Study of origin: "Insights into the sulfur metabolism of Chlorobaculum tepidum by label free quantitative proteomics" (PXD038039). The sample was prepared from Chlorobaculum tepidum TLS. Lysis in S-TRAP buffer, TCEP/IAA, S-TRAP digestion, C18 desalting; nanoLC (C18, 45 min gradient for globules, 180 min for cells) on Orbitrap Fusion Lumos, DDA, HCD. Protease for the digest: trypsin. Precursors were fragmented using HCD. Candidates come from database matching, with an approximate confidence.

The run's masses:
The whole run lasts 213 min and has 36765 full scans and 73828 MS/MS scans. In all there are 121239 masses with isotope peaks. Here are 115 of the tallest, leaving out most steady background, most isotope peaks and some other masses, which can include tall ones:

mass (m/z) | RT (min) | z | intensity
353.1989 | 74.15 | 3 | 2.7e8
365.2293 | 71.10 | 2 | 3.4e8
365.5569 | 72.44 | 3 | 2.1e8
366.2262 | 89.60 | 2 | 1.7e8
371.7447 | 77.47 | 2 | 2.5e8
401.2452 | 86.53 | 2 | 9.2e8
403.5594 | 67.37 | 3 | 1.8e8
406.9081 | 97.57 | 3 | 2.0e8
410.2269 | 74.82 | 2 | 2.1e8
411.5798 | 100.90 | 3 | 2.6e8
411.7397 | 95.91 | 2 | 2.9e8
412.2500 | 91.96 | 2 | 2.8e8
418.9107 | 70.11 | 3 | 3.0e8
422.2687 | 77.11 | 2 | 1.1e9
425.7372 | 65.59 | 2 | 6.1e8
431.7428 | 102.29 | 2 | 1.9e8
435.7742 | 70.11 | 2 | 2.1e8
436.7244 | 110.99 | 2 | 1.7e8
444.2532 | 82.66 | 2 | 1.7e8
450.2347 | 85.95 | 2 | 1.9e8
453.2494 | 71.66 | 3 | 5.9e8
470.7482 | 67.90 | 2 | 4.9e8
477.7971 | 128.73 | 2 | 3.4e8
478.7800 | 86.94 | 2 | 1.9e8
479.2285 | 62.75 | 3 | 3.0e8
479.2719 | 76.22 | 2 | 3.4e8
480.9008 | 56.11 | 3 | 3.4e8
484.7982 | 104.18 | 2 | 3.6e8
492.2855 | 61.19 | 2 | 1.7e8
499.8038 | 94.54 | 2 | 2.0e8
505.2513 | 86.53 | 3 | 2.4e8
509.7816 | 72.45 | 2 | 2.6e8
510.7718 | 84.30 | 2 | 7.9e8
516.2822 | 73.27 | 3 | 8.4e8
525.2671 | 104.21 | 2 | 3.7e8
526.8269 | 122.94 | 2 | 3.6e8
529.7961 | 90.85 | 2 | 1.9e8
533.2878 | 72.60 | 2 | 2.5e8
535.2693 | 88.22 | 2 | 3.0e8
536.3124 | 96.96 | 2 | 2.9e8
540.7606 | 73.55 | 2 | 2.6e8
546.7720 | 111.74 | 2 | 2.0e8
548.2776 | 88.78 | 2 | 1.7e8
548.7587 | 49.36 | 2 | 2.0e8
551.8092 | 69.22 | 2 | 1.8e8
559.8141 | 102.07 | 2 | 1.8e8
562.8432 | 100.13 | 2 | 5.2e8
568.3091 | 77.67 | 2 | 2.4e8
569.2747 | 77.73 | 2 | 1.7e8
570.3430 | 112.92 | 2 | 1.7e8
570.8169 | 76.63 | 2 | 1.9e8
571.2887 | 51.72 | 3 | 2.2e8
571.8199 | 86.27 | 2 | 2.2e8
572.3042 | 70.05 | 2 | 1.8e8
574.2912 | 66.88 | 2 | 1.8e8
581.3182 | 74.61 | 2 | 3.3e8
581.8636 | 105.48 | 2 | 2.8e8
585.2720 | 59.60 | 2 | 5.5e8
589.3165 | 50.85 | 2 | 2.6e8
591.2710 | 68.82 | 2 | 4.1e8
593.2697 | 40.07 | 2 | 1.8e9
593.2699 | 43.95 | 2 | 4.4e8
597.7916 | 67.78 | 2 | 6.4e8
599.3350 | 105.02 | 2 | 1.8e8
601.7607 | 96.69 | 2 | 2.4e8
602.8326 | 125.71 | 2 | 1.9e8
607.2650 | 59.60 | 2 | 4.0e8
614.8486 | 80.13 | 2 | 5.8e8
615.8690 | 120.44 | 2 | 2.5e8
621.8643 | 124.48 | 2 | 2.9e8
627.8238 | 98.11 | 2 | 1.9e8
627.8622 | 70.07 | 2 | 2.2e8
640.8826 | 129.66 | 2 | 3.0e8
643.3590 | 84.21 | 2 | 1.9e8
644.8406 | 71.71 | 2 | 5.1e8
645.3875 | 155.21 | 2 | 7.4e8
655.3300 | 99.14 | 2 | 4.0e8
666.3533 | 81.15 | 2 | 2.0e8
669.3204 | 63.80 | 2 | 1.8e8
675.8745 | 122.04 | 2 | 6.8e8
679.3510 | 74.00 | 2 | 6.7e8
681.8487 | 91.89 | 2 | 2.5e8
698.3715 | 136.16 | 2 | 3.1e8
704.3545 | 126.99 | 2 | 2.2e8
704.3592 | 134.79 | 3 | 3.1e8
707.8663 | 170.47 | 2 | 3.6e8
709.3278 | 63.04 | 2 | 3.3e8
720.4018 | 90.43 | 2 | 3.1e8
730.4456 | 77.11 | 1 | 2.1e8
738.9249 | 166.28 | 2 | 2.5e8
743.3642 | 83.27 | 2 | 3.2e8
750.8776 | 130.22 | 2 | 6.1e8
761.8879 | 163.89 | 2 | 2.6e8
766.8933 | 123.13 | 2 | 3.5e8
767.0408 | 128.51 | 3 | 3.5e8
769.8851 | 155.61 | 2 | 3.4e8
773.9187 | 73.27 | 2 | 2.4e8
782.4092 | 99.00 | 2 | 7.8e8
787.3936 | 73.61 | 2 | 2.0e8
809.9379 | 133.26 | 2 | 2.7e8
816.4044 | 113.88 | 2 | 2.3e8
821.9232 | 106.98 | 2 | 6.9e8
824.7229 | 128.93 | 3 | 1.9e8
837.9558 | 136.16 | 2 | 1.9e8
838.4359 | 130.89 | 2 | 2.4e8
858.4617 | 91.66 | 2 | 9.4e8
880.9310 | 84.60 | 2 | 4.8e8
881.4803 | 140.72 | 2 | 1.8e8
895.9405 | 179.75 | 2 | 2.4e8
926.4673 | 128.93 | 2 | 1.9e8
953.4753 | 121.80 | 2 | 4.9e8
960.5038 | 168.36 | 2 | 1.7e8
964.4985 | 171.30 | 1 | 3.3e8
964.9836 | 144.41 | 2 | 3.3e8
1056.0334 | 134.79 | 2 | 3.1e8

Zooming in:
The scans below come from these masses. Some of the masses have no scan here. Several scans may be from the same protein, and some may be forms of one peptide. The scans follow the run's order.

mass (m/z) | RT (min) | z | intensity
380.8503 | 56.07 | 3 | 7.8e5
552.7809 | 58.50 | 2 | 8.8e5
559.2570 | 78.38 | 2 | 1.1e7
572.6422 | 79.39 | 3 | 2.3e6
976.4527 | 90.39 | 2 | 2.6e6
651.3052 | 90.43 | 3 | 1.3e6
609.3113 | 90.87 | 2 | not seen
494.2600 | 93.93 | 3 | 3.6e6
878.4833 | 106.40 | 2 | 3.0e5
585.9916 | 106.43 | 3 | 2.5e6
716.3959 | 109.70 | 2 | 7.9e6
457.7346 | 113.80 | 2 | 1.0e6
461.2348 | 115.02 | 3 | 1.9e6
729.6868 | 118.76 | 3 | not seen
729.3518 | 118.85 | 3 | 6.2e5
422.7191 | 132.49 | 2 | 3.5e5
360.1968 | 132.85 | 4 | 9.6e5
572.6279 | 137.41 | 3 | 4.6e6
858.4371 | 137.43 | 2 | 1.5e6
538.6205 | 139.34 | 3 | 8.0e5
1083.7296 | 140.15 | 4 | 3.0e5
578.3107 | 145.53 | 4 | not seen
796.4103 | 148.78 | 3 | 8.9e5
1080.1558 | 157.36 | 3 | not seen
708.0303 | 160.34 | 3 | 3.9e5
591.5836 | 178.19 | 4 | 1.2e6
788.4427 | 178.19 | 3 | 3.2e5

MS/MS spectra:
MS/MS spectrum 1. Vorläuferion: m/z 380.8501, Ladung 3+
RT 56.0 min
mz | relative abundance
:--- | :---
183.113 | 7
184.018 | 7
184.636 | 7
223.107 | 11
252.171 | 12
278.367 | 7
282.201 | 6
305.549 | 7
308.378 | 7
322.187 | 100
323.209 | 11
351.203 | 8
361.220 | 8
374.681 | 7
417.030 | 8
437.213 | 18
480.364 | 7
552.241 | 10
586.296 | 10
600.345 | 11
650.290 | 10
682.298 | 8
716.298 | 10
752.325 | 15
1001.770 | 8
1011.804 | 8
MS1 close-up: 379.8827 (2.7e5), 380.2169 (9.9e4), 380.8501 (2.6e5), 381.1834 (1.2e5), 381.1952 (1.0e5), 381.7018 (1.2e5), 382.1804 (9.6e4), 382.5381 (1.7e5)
Identified fragments:
mz,ion
322.19,y2
437.21,y3
552.24,y4
752.33,y6
361.22,a3
Best match: M(ox)LKAEDDFR
Confidence: 99%
From: Membrane fusion efflux protein, putative (CT1348, Q8KCR5)

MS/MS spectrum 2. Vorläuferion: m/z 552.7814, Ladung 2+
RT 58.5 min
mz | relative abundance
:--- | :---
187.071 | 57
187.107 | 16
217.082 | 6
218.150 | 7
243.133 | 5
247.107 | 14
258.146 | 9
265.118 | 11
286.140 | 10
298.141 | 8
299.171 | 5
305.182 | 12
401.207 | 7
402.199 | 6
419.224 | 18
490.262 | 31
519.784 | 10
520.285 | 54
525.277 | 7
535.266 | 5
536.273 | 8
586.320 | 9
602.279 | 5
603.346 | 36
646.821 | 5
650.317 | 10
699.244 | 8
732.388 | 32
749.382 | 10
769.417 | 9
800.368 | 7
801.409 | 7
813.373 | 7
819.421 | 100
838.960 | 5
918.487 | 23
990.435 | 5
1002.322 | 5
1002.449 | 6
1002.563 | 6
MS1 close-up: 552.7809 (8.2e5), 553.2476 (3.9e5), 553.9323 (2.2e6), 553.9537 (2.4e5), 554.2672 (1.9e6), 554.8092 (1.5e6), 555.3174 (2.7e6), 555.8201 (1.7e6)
Identified fragments:
mz,ion
218.15,y2
305.18,y3
419.22,y4
490.26,y5
603.35,y6
732.39,y7
819.42,y8
918.49,y9
187.07,b2
286.14,b3
402.20,y4-17
586.32,y6-17
801.41,y8-18
258.15,a3
187.11,internal-VS
217.08,internal-SE
243.13,internal-EI
299.17,internal-IAN
Best match: GEVSEIANSAK
Confidence: 99%
From: Membrane fusion efflux protein, putative (CT1348, Q8KCR5)

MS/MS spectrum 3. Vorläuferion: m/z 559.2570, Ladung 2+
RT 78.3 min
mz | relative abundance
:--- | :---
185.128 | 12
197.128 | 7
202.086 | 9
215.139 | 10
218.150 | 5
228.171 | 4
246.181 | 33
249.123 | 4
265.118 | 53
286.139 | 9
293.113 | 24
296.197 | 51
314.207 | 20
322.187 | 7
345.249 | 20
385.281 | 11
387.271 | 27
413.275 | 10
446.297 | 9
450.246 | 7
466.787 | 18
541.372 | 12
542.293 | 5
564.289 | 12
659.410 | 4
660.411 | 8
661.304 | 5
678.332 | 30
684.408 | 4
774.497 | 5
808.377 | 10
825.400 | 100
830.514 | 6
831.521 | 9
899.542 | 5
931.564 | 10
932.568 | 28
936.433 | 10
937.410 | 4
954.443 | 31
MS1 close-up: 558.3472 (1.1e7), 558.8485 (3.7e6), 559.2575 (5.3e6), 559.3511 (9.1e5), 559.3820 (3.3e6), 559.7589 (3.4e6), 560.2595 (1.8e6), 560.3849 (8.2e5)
Identified fragments:
mz,ion
322.19,y2
450.25,y3
564.29,y4
678.33,y5
825.40,y6
954.44,y7
293.11,b2
661.30,y5-17
808.38,y6-17
936.43,y7-18
937.41,y7-17
265.12,a2
Best match: YEFNNQFR
Confidence: 99%
From: CTP synthase (pyrG, P59040)

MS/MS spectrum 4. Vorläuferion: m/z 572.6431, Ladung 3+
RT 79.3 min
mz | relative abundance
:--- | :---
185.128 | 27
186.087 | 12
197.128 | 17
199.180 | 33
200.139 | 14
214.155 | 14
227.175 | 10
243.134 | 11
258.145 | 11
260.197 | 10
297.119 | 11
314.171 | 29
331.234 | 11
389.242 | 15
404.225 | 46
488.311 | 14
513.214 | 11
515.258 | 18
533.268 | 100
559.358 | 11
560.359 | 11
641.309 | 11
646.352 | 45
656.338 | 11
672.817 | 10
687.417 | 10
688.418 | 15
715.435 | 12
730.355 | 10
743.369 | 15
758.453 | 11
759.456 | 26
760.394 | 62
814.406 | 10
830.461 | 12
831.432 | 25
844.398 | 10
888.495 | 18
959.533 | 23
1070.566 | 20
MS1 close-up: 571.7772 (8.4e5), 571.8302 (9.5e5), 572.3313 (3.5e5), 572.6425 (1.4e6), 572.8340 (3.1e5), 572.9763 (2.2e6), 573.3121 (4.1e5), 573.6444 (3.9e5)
Identified fragments:
mz,ion
404.23,y3
533.27,y4
646.35,y5
760.39,y6
831.43,y7
227.18,b2
1070.57,b11
515.26,y4-18
743.37,y6-17
814.41,y7-17
672.82,y13-17^2+
199.18,a2
186.09,internal-AN
243.13,internal-IE
Best match: LLKPGMSGTANIETQR
Confidence: 90%
From: Membrane fusion efflux protein, putative (CT1348, Q8KCR5)

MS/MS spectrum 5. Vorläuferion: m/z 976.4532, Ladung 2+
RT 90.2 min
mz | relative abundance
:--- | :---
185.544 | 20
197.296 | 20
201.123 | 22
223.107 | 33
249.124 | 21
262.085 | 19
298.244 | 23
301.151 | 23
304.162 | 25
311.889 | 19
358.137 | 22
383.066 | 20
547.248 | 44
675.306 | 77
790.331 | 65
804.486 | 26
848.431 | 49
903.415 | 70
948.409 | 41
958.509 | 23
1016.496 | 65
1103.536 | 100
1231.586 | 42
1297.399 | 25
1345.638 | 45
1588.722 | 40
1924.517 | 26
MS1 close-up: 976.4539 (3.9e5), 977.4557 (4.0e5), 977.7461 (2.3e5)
Identified fragments:
mz,ion
304.16,y2
547.25,y4
675.31,y5
790.33,y6
903.42,y7
1016.50,y8
1103.54,y9
1231.59,y10
1345.64,y11
1588.72,y13
223.11,a2
201.12,internal-SI
358.14,internal-DQN
Best match: YSIDQNQSLLDQNEER
Confidence: 99%
From: Membrane fusion efflux protein, putative (CT1348, Q8KCR5)

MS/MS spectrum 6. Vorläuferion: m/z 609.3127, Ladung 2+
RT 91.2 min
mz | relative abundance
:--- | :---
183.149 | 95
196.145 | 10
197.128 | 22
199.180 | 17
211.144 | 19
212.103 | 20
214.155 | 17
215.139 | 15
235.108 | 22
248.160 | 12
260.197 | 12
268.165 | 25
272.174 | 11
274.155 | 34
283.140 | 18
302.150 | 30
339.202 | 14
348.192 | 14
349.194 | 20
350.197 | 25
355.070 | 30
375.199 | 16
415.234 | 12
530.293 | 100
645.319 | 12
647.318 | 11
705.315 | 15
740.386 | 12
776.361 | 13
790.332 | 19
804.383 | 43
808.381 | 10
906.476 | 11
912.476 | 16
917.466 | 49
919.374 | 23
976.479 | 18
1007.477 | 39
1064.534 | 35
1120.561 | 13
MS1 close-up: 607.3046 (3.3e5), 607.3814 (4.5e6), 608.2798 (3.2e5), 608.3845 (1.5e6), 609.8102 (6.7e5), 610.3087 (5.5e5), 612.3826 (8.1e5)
Identified fragments:
mz,ion
272.17,y2
647.32,y5
776.36,y6
976.48,y8
912.48,y8-64
214.16,a2
Best match: QLSLEVEM(ox)PR
Confidence: 90%
From: CTP synthase (pyrG, P59040)

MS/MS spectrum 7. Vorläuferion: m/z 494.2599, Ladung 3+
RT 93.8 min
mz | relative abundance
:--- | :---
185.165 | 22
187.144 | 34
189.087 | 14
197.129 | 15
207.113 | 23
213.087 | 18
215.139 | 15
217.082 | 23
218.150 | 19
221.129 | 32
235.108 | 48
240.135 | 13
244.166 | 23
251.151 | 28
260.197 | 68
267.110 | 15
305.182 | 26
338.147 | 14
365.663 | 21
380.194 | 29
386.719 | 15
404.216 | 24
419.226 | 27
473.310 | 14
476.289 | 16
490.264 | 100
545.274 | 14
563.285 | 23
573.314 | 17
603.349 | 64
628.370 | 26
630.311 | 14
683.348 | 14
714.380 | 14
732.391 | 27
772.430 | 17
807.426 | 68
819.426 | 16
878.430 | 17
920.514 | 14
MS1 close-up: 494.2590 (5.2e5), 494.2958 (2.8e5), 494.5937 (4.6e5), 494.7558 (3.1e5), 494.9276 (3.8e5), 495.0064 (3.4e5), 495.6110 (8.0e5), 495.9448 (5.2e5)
Relative to scan 2, the neutral mass is about 376.21 Da heavier. The peaks in common include scan 2's y2, y3, y4, y5, y6, y7 and y8. Shifted by that mass: that scan's b2 to 563.29 (b5 here).
Identified fragments:
mz,ion
218.15,y2
305.18,y3
419.23,y4
490.26,y5
603.35,y6
732.39,y7
819.43,y8
563.29,b5
878.43,b8
714.38,y7-18
545.27,b5-18
221.13,a2
Best match: TFKGEVSEIANSAK
Confidence: 99%
From: Membrane fusion efflux protein, putative (CT1348, Q8KCR5)

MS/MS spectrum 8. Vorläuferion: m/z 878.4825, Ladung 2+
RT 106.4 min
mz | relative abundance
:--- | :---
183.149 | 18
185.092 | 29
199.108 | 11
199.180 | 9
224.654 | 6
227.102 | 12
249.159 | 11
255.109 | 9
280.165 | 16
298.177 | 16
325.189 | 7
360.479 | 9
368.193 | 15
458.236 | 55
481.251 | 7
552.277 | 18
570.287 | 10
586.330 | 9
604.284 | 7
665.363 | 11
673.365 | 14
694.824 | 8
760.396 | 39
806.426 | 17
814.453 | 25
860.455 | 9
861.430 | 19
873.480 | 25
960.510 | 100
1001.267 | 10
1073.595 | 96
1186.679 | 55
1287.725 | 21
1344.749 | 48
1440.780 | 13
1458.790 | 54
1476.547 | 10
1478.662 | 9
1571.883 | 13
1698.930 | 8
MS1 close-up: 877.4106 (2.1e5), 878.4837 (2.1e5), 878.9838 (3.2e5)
Identified fragments:
mz,ion
458.24,y4
586.33,y5
673.37,y6
760.40,y7
873.48,y8
960.51,y9
1073.60,y10
1186.68,y11
1287.73,y12
1344.75,y13
1458.79,y14
1571.88,y15
185.09,b2
298.18,b3
570.29,b6
1440.78,y14-18
280.17,b3-18
552.28,b6-18
665.36,b7-18
325.19,internal-PIN
Best match: SPINGTIISLSSKPGER
Confidence: 99%
From: Membrane fusion efflux protein, putative (CT1348, Q8KCR5)

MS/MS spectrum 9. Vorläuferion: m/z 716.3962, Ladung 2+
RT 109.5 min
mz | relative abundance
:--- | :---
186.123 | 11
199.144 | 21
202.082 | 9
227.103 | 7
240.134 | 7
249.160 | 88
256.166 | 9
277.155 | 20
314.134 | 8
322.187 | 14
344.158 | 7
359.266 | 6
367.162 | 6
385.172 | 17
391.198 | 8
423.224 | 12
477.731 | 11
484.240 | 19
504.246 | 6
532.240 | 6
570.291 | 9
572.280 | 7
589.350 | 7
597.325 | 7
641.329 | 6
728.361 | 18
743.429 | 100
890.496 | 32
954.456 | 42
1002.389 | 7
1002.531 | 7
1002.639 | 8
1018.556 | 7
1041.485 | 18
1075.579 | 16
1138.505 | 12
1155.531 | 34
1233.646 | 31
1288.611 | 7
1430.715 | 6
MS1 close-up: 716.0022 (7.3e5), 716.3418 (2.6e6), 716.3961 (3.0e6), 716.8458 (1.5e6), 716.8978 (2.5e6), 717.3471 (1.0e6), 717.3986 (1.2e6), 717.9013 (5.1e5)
Identified fragments:
mz,ion
359.27,y3
589.35,y5
743.43,y7
890.50,y8
1018.56,y9
1075.58,y10
1233.65,y12
199.14,b2
256.17,b3
344.16,internal-GTGQ
385.17,internal-PGTE
484.24,internal-PGTEV
597.33,internal-PGTEVL
Best match: VVGTGQFPGTEVLK
Confidence: 99%
From: Membrane fusion efflux protein, putative (CT1348, Q8KCR5)
Likely also present: YINSPESAFFEK (2+), giving b2 277.16, b3 391.20, y3 423.22, y4 570.29, y5 641.33, y6 728.36, y8 954.46, y9 1041.49, y10 1155.53

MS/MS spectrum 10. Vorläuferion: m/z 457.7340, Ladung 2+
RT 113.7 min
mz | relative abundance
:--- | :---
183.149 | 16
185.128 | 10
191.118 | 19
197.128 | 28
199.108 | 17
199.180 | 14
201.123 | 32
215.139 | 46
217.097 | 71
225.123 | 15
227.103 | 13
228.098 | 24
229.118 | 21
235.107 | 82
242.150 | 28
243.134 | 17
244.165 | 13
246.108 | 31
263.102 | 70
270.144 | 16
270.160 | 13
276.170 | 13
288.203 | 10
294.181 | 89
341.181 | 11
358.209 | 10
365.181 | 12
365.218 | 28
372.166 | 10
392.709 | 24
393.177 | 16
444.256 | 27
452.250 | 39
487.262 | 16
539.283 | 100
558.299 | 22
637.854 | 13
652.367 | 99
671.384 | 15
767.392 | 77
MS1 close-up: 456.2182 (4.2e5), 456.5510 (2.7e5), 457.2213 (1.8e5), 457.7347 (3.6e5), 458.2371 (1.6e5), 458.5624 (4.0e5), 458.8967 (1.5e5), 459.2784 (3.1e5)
Identified fragments:
mz,ion
294.18,y2
365.22,y3
452.25,y4
539.28,y5
270.14,y5^2+
652.37,y6
767.39,y7
263.10,b2
276.17,y2-18
235.11,a2
201.12,internal-IS
228.10,internal-SSA-18
229.12,internal-DI
246.11,internal-SSA
393.18,internal-SSAF
Best match: FDISSAFK
Confidence: 99%
From: CTP synthase (pyrG, P59040)

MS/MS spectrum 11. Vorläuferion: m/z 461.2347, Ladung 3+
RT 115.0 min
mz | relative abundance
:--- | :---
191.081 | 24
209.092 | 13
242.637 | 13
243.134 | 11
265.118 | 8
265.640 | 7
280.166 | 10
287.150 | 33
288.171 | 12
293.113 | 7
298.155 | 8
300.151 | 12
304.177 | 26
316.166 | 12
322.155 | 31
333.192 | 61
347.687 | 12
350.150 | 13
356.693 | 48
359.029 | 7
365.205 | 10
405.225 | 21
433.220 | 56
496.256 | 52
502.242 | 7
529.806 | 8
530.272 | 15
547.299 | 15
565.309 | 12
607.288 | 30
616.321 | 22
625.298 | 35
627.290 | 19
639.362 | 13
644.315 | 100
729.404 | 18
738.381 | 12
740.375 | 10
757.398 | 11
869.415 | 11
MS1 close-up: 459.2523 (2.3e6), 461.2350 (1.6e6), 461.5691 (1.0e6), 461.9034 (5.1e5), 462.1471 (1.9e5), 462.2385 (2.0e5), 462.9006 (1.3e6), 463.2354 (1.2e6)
Identified fragments:
mz,ion
333.19,y2
496.26,y3
625.30,y4
738.38,y5
304.18,b2
433.22,b3
530.27,b4
265.64,b4^2+
644.32,b5
757.40,b6
316.17,y2-17
607.29,y4-18
287.15,b2-17
627.29,b5-17
740.38,b6-17
869.42,b7-17
405.23,a3
616.32,a5
729.40,a6
243.13,internal-LE
265.12,internal-EY-28
293.11,internal-EY
322.16,internal-YW-28
350.15,internal-YW
Best match: FREPNLEYWK
Confidence: 99%
From: CTP synthase (pyrG, P59040)

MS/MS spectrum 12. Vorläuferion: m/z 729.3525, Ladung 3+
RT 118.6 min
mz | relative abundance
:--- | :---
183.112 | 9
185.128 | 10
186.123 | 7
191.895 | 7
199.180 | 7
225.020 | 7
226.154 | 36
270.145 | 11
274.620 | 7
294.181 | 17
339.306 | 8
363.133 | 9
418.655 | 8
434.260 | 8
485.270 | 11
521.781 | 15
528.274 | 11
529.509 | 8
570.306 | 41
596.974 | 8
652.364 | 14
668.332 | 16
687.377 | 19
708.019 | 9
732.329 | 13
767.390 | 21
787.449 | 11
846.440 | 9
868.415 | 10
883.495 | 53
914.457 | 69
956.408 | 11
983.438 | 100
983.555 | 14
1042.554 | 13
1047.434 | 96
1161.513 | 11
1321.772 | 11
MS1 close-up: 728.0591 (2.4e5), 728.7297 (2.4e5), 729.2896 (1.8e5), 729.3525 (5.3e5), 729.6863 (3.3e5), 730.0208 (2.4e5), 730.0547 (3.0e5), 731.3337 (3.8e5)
Against scan 10, the neutral mass is about 1271.58 Da heavier. Recurring here: that scan's y2, y5^2+, y6 and y7.
Identified fragments:
mz,ion
294.18,y2
183.11,y3^2+
270.15,y5^2+
652.36,y6
767.39,y7
914.46,y8
1042.55,y9
521.78,y9^2+
570.31,y10^2+
732.33,b6
1047.43,b9
668.33,b6-64
868.42,b8-64
983.44,b9-64
708.02,parent-64^3+
226.15,internal-PK
Best match: M(ox)LRAEDAEDPKFDISSAFK
Confidence: 99%
From: CTP synthase (pyrG, P59040)

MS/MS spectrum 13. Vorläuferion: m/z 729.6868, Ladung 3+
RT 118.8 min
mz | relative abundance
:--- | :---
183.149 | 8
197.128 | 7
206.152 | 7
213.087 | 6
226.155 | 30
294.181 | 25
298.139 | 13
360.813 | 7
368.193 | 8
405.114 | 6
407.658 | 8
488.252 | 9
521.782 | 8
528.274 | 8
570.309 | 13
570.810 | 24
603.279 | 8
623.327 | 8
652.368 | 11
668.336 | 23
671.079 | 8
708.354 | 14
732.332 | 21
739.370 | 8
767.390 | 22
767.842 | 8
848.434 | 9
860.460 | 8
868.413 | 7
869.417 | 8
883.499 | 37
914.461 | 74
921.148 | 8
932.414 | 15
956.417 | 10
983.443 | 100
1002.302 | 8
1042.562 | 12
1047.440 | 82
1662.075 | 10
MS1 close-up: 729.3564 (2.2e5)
Identified fragments:
mz,ion
294.18,y2
652.37,y6
767.39,y7
914.46,y8
1042.56,y9
521.78,y9^2+
570.31,y10^2+
732.33,b6
932.41,b8
1047.44,b9
767.84,b13^2+
197.13,b2-64
668.34,b6-64
739.37,b7-64
868.41,b8-64
983.44,b9-64
213.09,internal-DP
226.16,internal-PK
488.25,internal-DPKF
570.81,y10^2+ isotope
869.42,b8-64 isotope
Best match: M(ox)LRAEDAEDPKFDISSAFK as its M+1 isotope
Confidence: 90%
From: CTP synthase (pyrG, P59040)

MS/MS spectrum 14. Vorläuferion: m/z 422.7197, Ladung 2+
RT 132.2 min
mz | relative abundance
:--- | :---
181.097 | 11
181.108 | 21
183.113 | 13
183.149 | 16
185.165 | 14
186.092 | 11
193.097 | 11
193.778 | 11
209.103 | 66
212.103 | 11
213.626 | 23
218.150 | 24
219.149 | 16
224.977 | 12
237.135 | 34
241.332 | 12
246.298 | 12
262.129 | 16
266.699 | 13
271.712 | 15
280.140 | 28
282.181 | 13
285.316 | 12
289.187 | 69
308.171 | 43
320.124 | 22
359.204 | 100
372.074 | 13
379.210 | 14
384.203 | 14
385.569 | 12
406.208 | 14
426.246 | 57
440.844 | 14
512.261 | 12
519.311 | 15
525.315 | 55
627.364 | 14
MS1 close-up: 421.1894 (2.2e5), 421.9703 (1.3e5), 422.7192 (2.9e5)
Identified fragments:
mz,ion
218.15,y2
289.19,y3
426.25,y4
213.63,y4^2+
525.32,y5
320.12,b3
280.14,internal-HAA
308.17,internal-VHA
379.21,internal-VHAA
384.20,internal-FVH
Best match: DGFVHAAK
Confidence: 95%
From: CTP synthase (pyrG, P59040)

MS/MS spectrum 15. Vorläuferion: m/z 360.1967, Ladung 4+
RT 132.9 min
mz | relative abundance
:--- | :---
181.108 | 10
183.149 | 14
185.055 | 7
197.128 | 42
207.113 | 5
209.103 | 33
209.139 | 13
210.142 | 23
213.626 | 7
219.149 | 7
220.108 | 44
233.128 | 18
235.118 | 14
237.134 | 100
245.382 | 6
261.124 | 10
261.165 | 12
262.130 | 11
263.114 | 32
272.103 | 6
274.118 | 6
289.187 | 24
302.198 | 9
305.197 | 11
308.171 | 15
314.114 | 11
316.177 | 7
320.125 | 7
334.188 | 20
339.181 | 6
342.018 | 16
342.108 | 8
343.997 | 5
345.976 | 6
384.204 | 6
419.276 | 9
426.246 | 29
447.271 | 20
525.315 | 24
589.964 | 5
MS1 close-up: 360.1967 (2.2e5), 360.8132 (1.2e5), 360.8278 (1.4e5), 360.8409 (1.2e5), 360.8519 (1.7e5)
Relative to scan 14, the neutral mass is about 593.33 Da heavier. The peaks in common include scan 14's y3, y4, y4^2+ and y5.
Identified fragments:
mz,ion
289.19,y3
426.25,y4
213.63,y4^2+
525.32,y5
237.13,b2
334.19,b3
447.27,b4
316.18,b3-18
209.14,a2
419.28,a4
308.17,internal-VHA
320.13,internal-FDG
384.20,internal-FVH
Best match: VHPLFDGFVHAAK
Confidence: 99%
From: CTP synthase (pyrG, P59040)

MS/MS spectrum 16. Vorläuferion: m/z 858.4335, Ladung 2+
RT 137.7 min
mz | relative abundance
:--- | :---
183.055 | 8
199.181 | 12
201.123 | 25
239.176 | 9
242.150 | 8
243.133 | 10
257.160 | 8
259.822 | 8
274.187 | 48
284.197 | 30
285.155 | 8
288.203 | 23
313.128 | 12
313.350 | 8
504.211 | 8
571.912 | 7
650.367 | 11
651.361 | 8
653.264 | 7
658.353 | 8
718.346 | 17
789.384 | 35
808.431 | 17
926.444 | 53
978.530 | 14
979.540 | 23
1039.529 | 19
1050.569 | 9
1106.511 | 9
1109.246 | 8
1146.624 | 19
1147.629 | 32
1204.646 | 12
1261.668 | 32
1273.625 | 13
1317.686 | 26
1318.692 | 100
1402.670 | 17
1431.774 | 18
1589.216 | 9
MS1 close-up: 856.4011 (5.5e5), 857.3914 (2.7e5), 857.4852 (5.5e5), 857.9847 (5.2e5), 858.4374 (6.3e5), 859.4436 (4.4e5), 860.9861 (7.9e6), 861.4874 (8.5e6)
Identified fragments:
mz,ion
274.19,y2
718.35,y7
789.38,y8
926.44,y9
1039.53,y10
1273.63,y12
1402.67,y13
201.12,b2
257.16,y2-17
Best match: SIIESFIHAGASNDVR
Confidence: 90%
From: CTP synthase (pyrG, P59040)
Likely also present: VAIIGGGPAGLSAAYQLR (2+), giving b3 284.20, y2 288.20, y7 808.43, y9 978.53, y11 1146.62, y14 1317.69

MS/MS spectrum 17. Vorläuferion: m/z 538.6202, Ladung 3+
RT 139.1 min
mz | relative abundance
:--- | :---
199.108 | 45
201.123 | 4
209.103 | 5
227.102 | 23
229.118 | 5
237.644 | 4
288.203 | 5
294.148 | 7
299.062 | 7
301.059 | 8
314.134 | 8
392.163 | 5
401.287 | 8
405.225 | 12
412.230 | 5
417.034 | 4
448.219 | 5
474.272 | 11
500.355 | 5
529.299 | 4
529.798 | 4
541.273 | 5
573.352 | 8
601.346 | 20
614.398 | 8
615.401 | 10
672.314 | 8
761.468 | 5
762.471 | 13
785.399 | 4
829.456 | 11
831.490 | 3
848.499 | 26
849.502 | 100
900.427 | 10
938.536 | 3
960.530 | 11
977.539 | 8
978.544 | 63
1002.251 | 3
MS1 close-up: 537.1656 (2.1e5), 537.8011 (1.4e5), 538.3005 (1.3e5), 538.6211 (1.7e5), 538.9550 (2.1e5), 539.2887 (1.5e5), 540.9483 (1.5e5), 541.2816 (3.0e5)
Identified fragments:
mz,ion
412.23,y3
541.27,y4
672.31,y5
785.40,y6
900.43,y7
405.23,b3
601.35,b5
829.46,b7
573.35,a5
Best match: TRFPVIDLMEHQK
Confidence: 90%
From: CTP synthase (pyrG, P59040)

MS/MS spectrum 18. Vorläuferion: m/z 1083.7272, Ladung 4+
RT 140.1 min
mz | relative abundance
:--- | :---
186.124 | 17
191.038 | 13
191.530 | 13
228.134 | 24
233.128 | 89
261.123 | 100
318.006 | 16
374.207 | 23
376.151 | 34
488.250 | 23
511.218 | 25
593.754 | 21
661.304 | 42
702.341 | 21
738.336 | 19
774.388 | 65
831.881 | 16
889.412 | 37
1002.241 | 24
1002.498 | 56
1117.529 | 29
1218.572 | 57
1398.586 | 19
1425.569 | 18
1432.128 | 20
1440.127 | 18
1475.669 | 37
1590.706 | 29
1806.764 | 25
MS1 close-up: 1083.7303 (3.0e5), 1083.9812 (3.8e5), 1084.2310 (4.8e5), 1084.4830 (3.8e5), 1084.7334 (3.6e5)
Identified fragments:
mz,ion
661.30,y5
774.39,y6
889.41,y7
1002.50,y8
1117.53,y9
1218.57,y10
1475.67,y13
738.34,y13^2+
1590.71,y14
1806.76,y16
1440.13,y25^2+
376.15,b3
228.13,internal-IN
233.13,internal-PY-28
261.12,internal-PY
374.21,internal-PYI
488.25,internal-PYIN
702.34,internal-PYINVD
Best match: YDPYINVDPGTMSPYQHGEVYVTDDGAETDLDLGHYER
Confidence: 90%
From: CTP synthase (pyrG, P59040)

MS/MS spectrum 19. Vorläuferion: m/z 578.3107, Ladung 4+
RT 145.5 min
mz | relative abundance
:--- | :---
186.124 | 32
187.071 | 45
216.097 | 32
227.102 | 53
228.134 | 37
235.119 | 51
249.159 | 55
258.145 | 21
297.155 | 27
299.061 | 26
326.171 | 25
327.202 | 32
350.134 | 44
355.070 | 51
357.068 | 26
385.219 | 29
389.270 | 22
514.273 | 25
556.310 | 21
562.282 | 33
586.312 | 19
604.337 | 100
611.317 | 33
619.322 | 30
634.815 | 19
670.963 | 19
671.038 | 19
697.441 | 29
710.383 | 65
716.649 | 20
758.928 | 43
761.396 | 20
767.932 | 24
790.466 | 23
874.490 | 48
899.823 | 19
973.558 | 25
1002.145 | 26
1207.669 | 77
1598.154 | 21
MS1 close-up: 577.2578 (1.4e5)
Identified fragments:
mz,ion
874.49,y7
973.56,y8
1207.67,y10
604.34,y10^2+
187.07,b2
350.13,b3
258.15,y2-18
758.93,y13-17^2+
216.10,internal-GGT
228.13,internal-LGG
327.20,internal-VQV
Best match: GEYLGGTVQVVPHVIDEIKEK
Confidence: 90%
From: CTP synthase (pyrG, P59040)
Likely also present: RLDPEVFEAIANETK (3+), giving b3 385.22, y5 562.28, b5 611.32, b6 710.38

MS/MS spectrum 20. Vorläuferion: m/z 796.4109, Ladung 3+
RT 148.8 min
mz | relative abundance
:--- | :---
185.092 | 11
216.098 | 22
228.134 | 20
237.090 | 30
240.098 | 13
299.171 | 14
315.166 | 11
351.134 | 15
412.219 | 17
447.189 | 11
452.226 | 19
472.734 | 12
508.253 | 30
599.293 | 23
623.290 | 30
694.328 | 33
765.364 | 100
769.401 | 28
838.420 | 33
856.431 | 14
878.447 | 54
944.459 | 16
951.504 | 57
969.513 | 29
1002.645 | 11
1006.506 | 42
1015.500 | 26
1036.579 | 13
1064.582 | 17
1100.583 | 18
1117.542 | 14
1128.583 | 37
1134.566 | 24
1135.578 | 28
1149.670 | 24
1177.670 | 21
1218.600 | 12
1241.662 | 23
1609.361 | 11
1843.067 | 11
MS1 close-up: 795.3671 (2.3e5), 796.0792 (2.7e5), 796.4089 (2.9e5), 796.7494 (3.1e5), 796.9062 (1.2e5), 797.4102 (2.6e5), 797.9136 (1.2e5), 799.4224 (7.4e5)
Identified fragments: nothing assigned
Best match: no reliable match
Several fragments fit a peptide of similar m/z: AM(ox)RPSGTLNAIINAM(ox) (2+), giving y2 237.09, y3 351.13, b9 944.46, b10 1015.50, b11 1128.58, b12 1241.66

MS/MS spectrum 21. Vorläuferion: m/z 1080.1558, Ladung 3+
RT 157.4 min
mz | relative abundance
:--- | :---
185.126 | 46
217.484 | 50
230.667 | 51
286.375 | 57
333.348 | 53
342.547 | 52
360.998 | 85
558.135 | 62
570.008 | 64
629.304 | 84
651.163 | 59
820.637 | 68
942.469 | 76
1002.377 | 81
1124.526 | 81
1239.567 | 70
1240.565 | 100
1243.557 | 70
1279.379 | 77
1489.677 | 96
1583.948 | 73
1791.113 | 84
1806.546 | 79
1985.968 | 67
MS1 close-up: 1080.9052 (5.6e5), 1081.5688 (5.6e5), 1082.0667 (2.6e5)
Identified fragments: nothing assigned
Best match: unassigned

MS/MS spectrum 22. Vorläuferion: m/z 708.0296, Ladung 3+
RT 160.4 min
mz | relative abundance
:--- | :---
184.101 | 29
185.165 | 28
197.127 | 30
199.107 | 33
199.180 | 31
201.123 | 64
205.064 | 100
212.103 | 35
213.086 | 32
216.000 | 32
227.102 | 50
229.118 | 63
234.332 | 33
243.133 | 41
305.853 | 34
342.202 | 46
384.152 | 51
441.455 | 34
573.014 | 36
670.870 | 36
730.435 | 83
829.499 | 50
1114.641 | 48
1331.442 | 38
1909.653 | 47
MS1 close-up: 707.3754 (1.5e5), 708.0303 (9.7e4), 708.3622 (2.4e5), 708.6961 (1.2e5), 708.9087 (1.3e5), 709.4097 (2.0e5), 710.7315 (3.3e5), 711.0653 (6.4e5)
Identified fragments:
mz,ion
730.44,y6
829.50,y7
1114.64,y10
205.06,b2
342.20,internal-LVE
384.15,internal-PNGD
Best match: GM(ox)IFSGTSPNGDLVEIVELK
Confidence: 60%
From: CTP synthase (pyrG, P59040), if the peptide is right

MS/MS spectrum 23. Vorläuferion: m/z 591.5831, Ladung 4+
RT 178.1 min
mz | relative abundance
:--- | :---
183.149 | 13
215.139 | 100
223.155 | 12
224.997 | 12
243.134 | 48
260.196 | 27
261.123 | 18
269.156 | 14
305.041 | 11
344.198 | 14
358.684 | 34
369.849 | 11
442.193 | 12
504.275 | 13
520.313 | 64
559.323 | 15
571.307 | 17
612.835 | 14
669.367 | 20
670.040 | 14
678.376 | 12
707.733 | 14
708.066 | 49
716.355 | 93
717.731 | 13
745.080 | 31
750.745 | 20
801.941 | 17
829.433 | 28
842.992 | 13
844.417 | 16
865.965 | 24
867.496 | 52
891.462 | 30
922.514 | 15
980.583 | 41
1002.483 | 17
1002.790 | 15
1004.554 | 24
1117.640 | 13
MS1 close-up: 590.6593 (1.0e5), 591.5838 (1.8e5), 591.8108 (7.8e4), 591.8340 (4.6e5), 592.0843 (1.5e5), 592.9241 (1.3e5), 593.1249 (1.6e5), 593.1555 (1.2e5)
Identified fragments:
mz,ion
260.20,y2
520.31,y4
867.50,y7
980.58,y8
1117.64,y9
559.32,y9^2+
842.99,y14^2+
1004.55,y17^2+
670.04,y17^3+
707.73,y18^3+
750.75,y19^3+
243.13,b2
922.51,b16^2+
215.14,a2
261.12,internal-PY
344.20,internal-FVP
Best match: LELGEHNLLNIHLTFVPYIK
Confidence: 90%
From: CTP synthase (pyrG, P59040)

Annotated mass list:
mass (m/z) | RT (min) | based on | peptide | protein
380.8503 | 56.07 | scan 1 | M(ox)LKAEDDFR | Membrane fusion efflux protein, putative (Q8KCR5)
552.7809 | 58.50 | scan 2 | GEVSEIANSAK | Membrane fusion efflux protein, putative (Q8KCR5)
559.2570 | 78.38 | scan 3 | YEFNNQFR | pyrG
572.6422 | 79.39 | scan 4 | LLKPGMSGTANIETQR | Membrane fusion efflux protein, putative (Q8KCR5)
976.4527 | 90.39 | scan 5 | YSIDQNQSLLDQNEER | Membrane fusion efflux protein, putative (Q8KCR5)
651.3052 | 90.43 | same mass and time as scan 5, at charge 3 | YSIDQNQSLLDQNEER | Membrane fusion efflux protein, putative (Q8KCR5)
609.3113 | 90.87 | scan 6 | QLSLEVEM(ox)PR | pyrG
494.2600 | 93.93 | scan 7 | TFKGEVSEIANSAK | Membrane fusion efflux protein, putative (Q8KCR5)
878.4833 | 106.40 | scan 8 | SPINGTIISLSSKPGER | Membrane fusion efflux protein, putative (Q8KCR5)
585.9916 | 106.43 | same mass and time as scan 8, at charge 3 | SPINGTIISLSSKPGER | Membrane fusion efflux protein, putative (Q8KCR5)
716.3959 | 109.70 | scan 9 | VVGTGQFPGTEVLK | Membrane fusion efflux protein, putative (Q8KCR5)
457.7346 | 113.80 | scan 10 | FDISSAFK | pyrG
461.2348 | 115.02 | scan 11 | FREPNLEYWK | pyrG
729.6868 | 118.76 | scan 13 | M(ox)LRAEDAEDPKFDISSAFK as its M+1 isotope | pyrG
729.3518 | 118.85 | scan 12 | M(ox)LRAEDAEDPKFDISSAFK | pyrG
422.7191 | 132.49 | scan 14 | DGFVHAAK | pyrG
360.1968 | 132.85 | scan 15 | VHPLFDGFVHAAK | pyrG
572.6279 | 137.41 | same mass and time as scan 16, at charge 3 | SIIESFIHAGASNDVR | pyrG
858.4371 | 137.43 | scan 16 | SIIESFIHAGASNDVR | pyrG
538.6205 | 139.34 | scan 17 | TRFPVIDLMEHQK | pyrG
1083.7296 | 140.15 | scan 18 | YDPYINVDPGTMSPYQHGEVYVTDDGAETDLDLGHYER | pyrG
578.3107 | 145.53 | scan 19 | GEYLGGTVQVVPHVIDEIKEK | pyrG
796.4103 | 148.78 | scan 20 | unassigned | -
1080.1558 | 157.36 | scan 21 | unassigned | -
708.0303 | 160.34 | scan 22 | GM(ox)IFSGTSPNGDLVEIVELK (uncertain) | pyrG, if the peptide is right
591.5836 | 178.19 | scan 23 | LELGEHNLLNIHLTFVPYIK | pyrG
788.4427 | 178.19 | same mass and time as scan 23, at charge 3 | LELGEHNLLNIHLTFVPYIK | pyrG

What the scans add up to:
- Scans 1, 2, 4, 5, 7, 8 and 9: 7 peptides of Membrane fusion efflux protein, putative (CT1348, Q8KCR5). These scans cover residues 126-134, 169-184, 192-222, 260-273 and 298-313 of its 422 residues.
- Scans 3, 6, 10, 11, 12, 13, 14, 15, 16, 17, 18, 19 and 23: 12 peptides of CTP synthase (pyrG, P59040). These scans cover residues 45-82, 110-130, 168-187, 275-284, 315-330, 335-353, 419-431, 472-479, 526-538 and 546-555 of its 565 residues. Scan 22 may belong here too.